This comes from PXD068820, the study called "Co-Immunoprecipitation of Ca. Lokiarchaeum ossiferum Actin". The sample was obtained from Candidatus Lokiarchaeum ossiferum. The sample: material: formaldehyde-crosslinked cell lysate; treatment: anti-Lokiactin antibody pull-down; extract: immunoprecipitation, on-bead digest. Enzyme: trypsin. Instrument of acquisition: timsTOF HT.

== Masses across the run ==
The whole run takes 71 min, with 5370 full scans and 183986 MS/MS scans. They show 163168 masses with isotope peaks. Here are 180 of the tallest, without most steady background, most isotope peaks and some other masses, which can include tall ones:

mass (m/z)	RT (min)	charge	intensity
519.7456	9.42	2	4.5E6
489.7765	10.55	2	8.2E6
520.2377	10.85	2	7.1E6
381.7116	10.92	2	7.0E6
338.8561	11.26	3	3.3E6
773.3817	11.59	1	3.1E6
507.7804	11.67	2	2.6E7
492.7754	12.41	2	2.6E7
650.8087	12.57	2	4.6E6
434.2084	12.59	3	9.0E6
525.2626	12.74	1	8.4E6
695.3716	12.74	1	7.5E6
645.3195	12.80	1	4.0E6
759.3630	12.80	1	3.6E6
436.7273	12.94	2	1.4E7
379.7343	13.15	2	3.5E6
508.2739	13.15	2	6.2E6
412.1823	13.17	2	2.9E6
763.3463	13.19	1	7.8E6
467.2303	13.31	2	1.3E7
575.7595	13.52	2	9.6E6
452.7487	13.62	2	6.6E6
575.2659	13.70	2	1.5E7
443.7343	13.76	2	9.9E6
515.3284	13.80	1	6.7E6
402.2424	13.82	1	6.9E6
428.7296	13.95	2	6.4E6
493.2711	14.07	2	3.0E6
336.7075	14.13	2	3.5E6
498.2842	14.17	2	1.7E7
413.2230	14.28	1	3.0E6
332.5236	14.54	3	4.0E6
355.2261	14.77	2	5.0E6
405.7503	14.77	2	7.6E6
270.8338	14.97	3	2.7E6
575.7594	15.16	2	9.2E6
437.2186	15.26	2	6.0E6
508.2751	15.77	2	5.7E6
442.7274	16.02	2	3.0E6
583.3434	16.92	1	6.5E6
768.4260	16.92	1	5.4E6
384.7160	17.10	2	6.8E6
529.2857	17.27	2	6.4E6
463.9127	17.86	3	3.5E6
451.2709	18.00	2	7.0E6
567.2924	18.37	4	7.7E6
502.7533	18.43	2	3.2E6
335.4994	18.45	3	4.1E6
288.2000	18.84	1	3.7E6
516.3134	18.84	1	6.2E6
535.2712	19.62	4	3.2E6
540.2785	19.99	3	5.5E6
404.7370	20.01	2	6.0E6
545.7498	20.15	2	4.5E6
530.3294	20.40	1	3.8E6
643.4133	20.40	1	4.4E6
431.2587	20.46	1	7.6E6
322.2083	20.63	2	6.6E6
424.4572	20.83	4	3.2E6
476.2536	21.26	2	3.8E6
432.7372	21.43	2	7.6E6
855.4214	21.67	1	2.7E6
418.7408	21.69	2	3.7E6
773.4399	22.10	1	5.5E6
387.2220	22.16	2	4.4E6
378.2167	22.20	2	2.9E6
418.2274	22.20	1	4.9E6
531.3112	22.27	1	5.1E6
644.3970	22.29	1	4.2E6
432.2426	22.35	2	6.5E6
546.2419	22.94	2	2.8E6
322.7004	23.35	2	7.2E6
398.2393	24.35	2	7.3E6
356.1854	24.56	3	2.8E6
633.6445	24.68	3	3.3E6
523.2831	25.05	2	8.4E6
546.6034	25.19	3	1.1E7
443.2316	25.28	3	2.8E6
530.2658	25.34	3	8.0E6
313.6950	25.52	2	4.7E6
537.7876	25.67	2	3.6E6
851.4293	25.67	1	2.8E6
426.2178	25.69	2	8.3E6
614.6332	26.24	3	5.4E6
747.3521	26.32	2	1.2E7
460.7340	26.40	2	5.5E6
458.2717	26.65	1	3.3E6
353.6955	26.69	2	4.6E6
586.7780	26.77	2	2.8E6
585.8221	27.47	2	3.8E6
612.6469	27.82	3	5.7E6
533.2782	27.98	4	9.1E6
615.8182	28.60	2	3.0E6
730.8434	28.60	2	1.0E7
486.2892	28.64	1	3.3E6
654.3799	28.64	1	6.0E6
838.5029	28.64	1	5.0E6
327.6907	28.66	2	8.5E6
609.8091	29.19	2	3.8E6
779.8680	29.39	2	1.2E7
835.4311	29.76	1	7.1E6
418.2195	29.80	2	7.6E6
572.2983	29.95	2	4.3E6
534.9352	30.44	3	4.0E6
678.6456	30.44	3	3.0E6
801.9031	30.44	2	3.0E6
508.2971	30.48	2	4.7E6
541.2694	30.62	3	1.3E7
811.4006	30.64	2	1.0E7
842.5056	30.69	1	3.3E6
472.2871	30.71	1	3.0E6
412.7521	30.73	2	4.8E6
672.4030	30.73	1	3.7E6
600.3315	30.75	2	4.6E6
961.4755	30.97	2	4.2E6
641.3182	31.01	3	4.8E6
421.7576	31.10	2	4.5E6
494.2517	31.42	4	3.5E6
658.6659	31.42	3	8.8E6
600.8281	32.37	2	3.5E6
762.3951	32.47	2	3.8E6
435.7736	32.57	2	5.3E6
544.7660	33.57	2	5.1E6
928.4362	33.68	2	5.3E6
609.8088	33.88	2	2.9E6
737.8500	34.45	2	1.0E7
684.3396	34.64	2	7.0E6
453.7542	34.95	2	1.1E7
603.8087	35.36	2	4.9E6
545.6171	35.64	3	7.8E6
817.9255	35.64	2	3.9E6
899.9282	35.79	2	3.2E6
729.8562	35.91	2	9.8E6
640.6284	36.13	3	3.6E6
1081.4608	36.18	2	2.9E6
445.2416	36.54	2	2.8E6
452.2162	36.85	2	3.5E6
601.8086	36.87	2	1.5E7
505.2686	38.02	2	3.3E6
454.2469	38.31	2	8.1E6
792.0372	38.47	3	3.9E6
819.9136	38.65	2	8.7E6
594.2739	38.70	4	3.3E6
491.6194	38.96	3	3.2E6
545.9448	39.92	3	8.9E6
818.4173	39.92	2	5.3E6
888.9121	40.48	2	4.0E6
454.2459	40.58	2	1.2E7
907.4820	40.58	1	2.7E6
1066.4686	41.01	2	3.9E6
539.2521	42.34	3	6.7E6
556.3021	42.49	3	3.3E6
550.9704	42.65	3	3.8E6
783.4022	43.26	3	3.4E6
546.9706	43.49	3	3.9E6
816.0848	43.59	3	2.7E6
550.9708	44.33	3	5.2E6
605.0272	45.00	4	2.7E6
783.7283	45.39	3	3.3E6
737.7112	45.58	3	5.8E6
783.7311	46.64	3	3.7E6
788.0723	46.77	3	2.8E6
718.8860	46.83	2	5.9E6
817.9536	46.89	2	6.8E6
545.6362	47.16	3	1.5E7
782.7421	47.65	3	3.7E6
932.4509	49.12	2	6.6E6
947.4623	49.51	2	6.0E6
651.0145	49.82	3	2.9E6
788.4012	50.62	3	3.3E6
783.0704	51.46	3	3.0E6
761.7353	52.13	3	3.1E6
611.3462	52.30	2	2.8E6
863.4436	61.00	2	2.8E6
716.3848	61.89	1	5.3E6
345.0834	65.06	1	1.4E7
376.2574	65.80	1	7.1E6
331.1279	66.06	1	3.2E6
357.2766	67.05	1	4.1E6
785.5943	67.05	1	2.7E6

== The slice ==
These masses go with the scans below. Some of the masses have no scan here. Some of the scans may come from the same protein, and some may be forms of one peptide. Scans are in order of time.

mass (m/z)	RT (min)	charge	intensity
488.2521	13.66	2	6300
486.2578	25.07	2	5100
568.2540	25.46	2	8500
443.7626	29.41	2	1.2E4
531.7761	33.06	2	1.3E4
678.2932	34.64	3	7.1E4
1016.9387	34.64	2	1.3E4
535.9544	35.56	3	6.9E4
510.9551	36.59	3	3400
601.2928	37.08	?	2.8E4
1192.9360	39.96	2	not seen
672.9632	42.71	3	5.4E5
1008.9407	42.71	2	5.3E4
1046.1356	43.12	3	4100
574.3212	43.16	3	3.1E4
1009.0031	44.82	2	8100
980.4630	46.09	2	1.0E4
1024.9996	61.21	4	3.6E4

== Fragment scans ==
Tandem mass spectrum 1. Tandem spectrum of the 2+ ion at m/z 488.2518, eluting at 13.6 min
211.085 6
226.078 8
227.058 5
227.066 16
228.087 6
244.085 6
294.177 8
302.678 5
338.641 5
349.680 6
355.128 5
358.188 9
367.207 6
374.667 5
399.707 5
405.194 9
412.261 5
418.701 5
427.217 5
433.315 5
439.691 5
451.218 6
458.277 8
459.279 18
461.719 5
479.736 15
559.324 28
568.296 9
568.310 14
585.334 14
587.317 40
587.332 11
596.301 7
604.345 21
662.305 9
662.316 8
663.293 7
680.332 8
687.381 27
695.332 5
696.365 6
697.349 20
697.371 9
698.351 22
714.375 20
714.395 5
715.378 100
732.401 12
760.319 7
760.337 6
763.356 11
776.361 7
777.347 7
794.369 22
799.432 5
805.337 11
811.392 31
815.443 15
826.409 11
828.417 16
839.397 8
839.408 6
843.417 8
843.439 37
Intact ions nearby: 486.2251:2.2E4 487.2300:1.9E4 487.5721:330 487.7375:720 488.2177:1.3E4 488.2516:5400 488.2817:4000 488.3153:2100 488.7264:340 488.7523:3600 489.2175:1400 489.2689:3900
Proposed peptide: no reliable match

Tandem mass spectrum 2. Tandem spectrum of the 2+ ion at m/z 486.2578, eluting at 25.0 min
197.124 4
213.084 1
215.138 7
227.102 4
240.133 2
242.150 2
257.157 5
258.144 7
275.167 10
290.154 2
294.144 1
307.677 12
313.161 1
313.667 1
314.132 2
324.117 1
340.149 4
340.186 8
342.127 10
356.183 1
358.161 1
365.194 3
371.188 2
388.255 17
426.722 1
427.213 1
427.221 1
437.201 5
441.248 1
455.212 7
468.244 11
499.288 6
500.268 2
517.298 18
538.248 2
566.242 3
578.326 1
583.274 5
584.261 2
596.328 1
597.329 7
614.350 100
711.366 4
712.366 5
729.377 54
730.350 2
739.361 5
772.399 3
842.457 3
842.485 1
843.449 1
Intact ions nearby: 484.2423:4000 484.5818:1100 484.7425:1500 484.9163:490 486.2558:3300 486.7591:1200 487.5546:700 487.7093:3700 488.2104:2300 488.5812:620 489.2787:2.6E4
Proposed peptide: (-17.03)-QTIEELQK [70%]
Identified fragments:
ion	m/z
y2	275.167
y3	388.255
y4	517.298
b2	213.084
b4	455.212
b5	584.261
y2-NH3	258.144
y4-H2O	499.288
y4-NH3	500.268
y7-H2O	842.457
y7-NH3	843.449
b4-H2O	437.201
b5-H2O	566.242
a4	427.221
ELQ internal	371.188

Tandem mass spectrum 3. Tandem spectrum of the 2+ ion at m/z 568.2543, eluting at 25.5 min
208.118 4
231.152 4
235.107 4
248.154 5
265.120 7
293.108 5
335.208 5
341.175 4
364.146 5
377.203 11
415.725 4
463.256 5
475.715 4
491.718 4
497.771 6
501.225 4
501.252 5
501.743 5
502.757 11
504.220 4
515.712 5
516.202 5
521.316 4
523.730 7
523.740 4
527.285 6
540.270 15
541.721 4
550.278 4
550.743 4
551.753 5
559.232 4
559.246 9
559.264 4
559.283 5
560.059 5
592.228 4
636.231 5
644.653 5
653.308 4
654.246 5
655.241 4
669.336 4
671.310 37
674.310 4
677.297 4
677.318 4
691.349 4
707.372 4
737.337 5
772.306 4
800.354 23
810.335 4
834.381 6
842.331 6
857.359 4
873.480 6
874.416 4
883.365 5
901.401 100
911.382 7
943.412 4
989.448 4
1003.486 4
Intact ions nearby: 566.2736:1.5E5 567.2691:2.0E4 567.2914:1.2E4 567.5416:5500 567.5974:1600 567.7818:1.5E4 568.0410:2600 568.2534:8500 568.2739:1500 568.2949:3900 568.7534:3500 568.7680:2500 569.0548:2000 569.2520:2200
Proposed peptide: AYTEMYETK [99%]
From: Fatty acid oxidation complex subunit alpha (NEF87_005038, A0ABY6HZE6)
Identified fragments:
ion	m/z
y3	377.203
y4	540.270
y5	671.310
y6	800.354
y7	901.401
b2	235.107
y5-H2O	653.308
y8-H2O²⁺	523.730
parent-H2O²⁺	559.246
YT internal	265.120

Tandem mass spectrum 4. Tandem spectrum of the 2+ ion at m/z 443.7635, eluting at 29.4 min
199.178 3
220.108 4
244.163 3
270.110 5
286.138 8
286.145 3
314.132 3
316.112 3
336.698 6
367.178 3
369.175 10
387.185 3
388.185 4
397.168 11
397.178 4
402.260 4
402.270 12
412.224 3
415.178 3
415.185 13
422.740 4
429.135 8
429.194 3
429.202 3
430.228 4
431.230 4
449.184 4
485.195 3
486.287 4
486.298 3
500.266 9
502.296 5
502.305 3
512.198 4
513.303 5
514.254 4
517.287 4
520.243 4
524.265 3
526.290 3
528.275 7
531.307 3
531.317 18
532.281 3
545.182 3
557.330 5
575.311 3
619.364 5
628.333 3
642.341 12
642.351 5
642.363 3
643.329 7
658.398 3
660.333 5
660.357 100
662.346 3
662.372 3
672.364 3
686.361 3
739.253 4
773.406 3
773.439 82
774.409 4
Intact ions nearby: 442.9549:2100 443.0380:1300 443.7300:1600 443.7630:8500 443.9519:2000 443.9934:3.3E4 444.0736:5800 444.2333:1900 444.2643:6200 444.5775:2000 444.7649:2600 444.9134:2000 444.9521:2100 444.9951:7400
Proposed peptide: LLEEGVVK [85%]
From: Fatty acid oxidation complex subunit alpha (NEF87_005038, A0ABY6HZE6)
Identified fragments:
ion	m/z
y4	402.270
y5	531.317
y6	660.357
y7	773.439
y5-H2O	513.303
y6-H2O	642.341
y6-NH3	643.329
b5-H2O	524.265
a2	199.178
EGV internal	286.138
EEG internal	316.112
EEGV internal	415.185

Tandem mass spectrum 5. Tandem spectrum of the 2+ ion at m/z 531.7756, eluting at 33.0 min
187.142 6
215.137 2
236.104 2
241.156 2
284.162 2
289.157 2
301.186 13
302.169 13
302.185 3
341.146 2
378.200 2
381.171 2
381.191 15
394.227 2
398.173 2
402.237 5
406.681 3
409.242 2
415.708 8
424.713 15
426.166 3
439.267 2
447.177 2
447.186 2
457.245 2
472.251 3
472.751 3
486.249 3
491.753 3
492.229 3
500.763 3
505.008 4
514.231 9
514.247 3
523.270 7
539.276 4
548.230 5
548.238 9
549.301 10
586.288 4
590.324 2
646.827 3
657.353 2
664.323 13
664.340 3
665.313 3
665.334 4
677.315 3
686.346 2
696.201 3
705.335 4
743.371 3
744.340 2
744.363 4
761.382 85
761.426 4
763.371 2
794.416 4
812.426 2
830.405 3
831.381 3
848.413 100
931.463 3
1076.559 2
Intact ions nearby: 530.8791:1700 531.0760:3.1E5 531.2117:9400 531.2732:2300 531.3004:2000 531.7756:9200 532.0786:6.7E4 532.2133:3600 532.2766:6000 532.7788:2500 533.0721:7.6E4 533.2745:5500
Proposed peptide: TLSPDFTPGK [99%]
From: Fatty acid oxidation complex subunit alpha (NEF87_005038, A0ABY6HZE6)
Identified fragments:
ion	m/z
y3	301.186
y4	402.237
y5	549.301
y6	664.323
y7	761.382
y7²⁺	381.191
y8	848.413
y8²⁺	424.713
b2	215.137
b3	302.169
b5	514.247
y7-H2O	743.371
y8-H2O	830.405
y8-NH3	831.381
y8-H2O²⁺	415.708
y9-H2O²⁺	472.251
b3-H2O	284.162
b7-H2O	744.363
a2	187.142
parent-NH3²⁺	523.270
SPDF internal	447.186
y9-H2O²⁺ isotope	472.751

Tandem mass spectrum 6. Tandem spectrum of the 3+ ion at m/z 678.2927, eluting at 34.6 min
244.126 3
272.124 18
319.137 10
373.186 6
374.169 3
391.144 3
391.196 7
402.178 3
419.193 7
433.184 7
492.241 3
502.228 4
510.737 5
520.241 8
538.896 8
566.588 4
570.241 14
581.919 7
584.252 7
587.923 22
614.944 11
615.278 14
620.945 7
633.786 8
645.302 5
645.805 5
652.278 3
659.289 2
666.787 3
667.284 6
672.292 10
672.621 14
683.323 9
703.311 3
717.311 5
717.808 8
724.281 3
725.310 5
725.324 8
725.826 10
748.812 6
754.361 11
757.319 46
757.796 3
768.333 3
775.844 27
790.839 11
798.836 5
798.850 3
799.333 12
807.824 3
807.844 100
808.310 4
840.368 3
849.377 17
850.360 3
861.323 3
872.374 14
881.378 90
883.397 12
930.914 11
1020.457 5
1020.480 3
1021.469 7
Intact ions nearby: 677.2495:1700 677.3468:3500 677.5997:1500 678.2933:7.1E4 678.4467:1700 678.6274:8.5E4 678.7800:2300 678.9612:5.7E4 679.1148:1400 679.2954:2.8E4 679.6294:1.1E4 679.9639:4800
Proposed peptide: GDVFTC(+57.02)SVM(+15.99)HEALHNHY [99%]
Identified fragments:
ion	m/z
y2	319.137
y3	433.184
y4	570.241
y5	683.323
y6	754.361
y7	883.397
y8	1020.457
y8²⁺	510.737
y9²⁺	584.252
y10²⁺	633.786
y12²⁺	757.319
y13²⁺	807.844
y14²⁺	881.378
y14³⁺	587.923
y15²⁺	930.914
y15³⁺	620.945
y16³⁺	659.289
b3	272.124
b4	419.193
b5	520.241
y12-CH4SO²⁺	725.324
y12-NH3²⁺	748.812
y13-CH4SO²⁺	775.844
y13-H2O²⁺	798.836
y13-NH3²⁺	799.333
y14-CH4SO²⁺	849.377
y14-H2O²⁺	872.374
b5-H2O	502.228
a3	244.126
a4	391.196
a5	492.241
parent-H2O³⁺	672.292
parent-NH3³⁺	672.621
y12-CH4SO²⁺ isotope	725.826

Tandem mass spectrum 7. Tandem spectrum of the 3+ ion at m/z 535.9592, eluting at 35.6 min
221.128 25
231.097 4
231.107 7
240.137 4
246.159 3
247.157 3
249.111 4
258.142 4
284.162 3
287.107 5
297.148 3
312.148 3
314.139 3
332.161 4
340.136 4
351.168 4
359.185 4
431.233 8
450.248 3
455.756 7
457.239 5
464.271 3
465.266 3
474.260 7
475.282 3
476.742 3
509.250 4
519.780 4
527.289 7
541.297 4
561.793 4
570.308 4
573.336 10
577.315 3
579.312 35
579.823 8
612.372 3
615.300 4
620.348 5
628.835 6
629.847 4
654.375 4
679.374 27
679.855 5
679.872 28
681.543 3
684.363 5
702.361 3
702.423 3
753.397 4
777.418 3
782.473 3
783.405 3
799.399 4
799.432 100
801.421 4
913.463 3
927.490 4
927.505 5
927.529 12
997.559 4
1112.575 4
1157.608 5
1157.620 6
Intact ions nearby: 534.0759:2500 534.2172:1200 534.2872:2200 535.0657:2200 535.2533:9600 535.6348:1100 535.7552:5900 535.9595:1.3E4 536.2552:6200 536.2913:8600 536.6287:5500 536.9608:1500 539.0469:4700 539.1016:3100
Proposed peptide: no confident match

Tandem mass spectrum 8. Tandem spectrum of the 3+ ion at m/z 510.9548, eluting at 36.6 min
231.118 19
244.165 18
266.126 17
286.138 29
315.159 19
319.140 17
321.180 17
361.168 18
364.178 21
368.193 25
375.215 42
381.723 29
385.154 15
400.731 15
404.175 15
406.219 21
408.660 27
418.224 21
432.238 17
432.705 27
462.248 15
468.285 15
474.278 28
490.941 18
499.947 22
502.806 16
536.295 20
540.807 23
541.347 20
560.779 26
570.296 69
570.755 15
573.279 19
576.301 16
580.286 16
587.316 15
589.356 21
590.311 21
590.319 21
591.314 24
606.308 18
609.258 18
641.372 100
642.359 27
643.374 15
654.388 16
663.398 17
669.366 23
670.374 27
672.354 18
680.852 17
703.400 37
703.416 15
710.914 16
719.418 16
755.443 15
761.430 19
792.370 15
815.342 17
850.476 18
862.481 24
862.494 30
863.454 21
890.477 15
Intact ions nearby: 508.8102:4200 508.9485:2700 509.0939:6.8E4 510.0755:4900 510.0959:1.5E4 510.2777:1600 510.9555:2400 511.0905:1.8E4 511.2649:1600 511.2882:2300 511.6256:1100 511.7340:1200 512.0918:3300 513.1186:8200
Proposed peptide: GRLGEGVTTASILEK [55%]
From: Fatty acid oxidation complex subunit alpha (NEF87_005038, A0ABY6HZE6), if the peptide is right
Identified fragments:
ion	m/z
y5	589.356
y7	761.430
y8	862.494
b6	570.296
b7	669.366
y6-NH3	643.374
a7	641.372

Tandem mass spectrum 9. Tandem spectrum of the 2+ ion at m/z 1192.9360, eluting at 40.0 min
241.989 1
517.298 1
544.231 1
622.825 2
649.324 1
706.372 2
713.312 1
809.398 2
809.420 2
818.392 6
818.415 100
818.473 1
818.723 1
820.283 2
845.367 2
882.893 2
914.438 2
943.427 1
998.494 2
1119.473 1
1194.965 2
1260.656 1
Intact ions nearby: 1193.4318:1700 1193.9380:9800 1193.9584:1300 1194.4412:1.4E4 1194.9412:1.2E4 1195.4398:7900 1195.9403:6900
Proposed peptide: none found

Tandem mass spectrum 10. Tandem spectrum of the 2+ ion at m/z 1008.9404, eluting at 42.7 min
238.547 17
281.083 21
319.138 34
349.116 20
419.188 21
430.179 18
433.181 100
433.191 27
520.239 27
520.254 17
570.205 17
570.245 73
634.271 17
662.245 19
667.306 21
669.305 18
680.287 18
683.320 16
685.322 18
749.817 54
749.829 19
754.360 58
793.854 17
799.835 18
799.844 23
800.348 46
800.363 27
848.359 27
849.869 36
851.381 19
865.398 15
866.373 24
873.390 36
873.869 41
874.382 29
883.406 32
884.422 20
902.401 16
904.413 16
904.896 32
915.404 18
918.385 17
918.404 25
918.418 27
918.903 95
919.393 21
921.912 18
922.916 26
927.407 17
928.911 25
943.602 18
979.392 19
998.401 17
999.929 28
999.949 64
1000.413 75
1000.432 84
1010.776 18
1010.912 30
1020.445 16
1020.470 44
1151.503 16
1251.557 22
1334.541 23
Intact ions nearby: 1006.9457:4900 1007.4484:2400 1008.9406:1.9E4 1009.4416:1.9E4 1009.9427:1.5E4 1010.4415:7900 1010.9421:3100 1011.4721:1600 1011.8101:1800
Relative to scan 6, the neutral mass is about 15.99 Da lighter. Recurring here: that scan's b5, y2, y3, y4, y5, y6, y7 and y8. Shifted by that mass, divided by the ion's charge: that scan's y13²⁺ to 799.844, y14²⁺ to 873.390, y15²⁺ to 922.916.
Proposed peptide: GDVFTC(+57.02)SVMHEALHNHY [99%]
Identified fragments:
ion	m/z
y2	319.138
y3	433.181
y4	570.245
y5	683.320
y6	754.360
y7	883.406
y8	1020.470
y9	1151.503
y11²⁺	669.305
y13²⁺	799.844
y14²⁺	873.390
y15²⁺	922.916
b4	419.188
b5	520.239
b8	866.373
b12	1334.541
b15²⁺	849.869
b16²⁺	918.404
y7-H2O	865.398
b8-H2O	848.359
b9-H2O	979.392
parent-H2O²⁺	999.929
parent-NH3²⁺	1000.432
TC(+57.02)S internal	349.116

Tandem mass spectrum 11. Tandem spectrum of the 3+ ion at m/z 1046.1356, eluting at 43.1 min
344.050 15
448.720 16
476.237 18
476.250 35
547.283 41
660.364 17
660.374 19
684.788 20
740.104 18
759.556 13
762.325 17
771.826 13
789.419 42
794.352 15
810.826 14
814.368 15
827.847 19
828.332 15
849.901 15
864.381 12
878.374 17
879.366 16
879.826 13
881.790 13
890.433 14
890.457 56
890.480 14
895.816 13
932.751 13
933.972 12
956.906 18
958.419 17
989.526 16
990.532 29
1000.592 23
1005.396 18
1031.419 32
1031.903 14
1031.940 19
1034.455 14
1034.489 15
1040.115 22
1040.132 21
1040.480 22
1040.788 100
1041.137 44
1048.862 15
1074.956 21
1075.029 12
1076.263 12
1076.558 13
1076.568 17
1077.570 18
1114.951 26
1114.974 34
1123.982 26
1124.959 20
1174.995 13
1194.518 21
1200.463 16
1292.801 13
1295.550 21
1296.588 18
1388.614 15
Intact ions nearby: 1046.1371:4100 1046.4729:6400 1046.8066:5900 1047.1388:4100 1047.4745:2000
Proposed peptide: TC(+57.02)ADNAPDHC(+57.02)IIATNTSSMSVTEIANASGK [90%]
From: Fatty acid oxidation complex subunit alpha (NEF87_005038, A0ABY6HZE6)
Identified fragments:
ion	m/z
y5	476.250
y6	547.283
y7	660.364
y8	789.419
y9	890.457
y10	989.526
y11	1076.558
b12²⁺	684.788
b15²⁺	827.847
b16²⁺	878.374
b21²⁺	1123.982
b24²⁺	1295.550
b14-NH3²⁺	762.325
b18-NH3²⁺	956.906
b21-H2O²⁺	1114.974
parent-H2O³⁺	1040.132
parent-NH3³⁺	1040.480
y11 isotope	1077.570

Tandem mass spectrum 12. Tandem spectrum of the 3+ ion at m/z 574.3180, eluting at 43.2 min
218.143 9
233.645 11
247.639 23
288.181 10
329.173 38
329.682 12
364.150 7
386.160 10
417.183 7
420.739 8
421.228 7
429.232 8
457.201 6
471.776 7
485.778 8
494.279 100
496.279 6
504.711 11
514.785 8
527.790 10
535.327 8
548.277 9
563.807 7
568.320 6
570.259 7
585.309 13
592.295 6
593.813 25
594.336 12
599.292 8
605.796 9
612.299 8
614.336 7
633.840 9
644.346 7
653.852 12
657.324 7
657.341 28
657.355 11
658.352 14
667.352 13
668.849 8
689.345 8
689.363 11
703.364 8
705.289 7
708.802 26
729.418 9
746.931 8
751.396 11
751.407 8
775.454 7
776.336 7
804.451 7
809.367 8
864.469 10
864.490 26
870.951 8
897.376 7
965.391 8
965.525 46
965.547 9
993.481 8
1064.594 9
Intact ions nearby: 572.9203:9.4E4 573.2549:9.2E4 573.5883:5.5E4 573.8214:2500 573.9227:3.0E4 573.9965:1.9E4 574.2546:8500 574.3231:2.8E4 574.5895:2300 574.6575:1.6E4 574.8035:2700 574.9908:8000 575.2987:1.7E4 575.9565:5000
Proposed peptide: no peptide assigned

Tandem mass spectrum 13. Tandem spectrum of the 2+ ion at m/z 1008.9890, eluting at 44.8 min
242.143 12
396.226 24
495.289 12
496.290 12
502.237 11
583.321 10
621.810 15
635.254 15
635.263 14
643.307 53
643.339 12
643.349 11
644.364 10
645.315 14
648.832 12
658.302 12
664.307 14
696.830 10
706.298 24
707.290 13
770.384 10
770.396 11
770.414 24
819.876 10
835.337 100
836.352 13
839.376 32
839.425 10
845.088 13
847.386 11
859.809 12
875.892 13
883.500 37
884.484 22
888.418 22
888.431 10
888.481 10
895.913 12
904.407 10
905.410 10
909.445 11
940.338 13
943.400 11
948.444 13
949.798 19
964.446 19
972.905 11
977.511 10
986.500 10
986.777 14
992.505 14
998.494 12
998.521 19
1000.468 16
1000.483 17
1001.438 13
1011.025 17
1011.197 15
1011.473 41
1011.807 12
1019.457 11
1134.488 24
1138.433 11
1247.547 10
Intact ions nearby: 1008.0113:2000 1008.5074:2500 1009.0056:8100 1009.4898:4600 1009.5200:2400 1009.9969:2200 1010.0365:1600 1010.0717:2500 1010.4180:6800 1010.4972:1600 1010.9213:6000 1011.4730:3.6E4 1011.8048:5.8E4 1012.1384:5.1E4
Proposed peptide: AGIVTAEQLDAIEANEGC(+57.02)R [90%]
From: Fatty acid oxidation complex subunit alpha (NEF87_005038, A0ABY6HZE6)
Identified fragments:
ion	m/z
y5	635.254
y6	706.298
y7	835.337
y9	1019.457
y10	1134.488
y11	1247.547
y16²⁺	888.418
b8	770.396
b9	883.500
b10	998.521
y9-H2O	1001.438
y18-H2O²⁺	964.446
b6-H2O	495.289
parent-NH3²⁺	1000.468

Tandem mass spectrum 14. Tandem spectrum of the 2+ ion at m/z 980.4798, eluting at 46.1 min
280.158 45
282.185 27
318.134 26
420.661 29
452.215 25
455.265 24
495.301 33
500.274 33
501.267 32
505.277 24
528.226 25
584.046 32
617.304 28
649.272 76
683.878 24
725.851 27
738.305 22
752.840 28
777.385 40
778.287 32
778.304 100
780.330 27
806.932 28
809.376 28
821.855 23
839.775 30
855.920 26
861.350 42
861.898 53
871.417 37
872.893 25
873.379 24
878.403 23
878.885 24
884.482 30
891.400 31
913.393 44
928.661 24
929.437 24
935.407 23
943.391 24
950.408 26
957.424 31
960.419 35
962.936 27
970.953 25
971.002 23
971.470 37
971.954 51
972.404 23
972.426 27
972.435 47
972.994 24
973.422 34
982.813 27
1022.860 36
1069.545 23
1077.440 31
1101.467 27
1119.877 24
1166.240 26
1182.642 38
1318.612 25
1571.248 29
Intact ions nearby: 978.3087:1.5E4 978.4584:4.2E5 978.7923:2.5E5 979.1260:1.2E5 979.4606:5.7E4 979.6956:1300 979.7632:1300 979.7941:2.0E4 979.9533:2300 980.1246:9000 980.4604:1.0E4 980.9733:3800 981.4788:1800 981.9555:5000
Proposed peptide: AGIVTAEQLDAIEANEGCR [35%]
From: Fatty acid oxidation complex subunit alpha (NEF87_005038, A0ABY6HZE6), if the peptide is right
Identified fragments:
ion	m/z
y6	649.272
y7	778.304
y8	891.400
y12	1318.612
b11	1069.545
b12	1182.642
y8-H2O	873.379
b6-H2O	495.301
parent-H2O²⁺	971.470
parent-NH3²⁺	971.954

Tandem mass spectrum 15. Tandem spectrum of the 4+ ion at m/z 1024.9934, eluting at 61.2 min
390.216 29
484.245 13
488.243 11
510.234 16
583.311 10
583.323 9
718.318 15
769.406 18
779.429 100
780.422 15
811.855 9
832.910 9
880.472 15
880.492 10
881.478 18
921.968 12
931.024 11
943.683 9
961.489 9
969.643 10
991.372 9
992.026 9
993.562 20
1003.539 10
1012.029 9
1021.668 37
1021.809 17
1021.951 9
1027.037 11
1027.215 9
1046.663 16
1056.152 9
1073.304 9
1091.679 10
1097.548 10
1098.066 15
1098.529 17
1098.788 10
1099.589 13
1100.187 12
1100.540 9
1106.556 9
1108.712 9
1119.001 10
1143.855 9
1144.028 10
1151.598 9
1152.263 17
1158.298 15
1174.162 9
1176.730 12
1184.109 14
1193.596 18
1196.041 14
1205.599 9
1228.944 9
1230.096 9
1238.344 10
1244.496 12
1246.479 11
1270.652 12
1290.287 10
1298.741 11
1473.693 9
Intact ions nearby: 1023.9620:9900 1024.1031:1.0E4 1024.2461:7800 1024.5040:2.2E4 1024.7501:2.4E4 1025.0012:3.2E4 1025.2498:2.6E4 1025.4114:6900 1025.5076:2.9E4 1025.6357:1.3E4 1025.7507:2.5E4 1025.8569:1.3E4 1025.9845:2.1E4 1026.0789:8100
Proposed peptide: none found

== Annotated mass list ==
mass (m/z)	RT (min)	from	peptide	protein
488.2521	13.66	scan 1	unknown	-
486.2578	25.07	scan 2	(-17.03)-QTIEELQK (uncertain)	-
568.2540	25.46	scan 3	AYTEMYETK	Fatty acid oxidation complex subunit alpha (A0ABY6HZE6)
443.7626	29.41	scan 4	LLEEGVVK	Fatty acid oxidation complex subunit alpha (A0ABY6HZE6)
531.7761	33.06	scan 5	TLSPDFTPGK	Fatty acid oxidation complex subunit alpha (A0ABY6HZE6)
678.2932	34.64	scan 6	GDVFTC(+57.02)SVM(+15.99)HEALHNHY	-
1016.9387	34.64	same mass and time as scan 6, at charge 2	GDVFTC(+57.02)SVM(+15.99)HEALHNHY	-
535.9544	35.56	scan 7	unknown	-
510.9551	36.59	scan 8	GRLGEGVTTASILEK (uncertain)	Fatty acid oxidation complex subunit alpha (A0ABY6HZE6), if the peptide is right
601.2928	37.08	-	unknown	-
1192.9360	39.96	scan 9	unknown	-
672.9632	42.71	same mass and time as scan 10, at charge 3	GDVFTC(+57.02)SVMHEALHNHY	-
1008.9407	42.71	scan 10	GDVFTC(+57.02)SVMHEALHNHY	-
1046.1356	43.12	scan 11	TC(+57.02)ADNAPDHC(+57.02)IIATNTSSMSVTEIANASGK	Fatty acid oxidation complex subunit alpha (A0ABY6HZE6)
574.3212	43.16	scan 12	unknown	-
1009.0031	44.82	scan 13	AGIVTAEQLDAIEANEGC(+57.02)R	Fatty acid oxidation complex subunit alpha (A0ABY6HZE6)
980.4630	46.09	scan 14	AGIVTAEQLDAIEANEGCR (only a guess)	Fatty acid oxidation complex subunit alpha (A0ABY6HZE6), if the peptide is right
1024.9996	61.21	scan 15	unknown	-

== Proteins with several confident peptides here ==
- Scans 3, 4, 5, 11 and 13: 5 peptides of Fatty acid oxidation complex subunit alpha (NEF87_005038, A0ABY6HZE6). These scans cover residues 105-134, 259-277 and 303-329 of its 389 residues. Scans 8 and 14 may belong here too.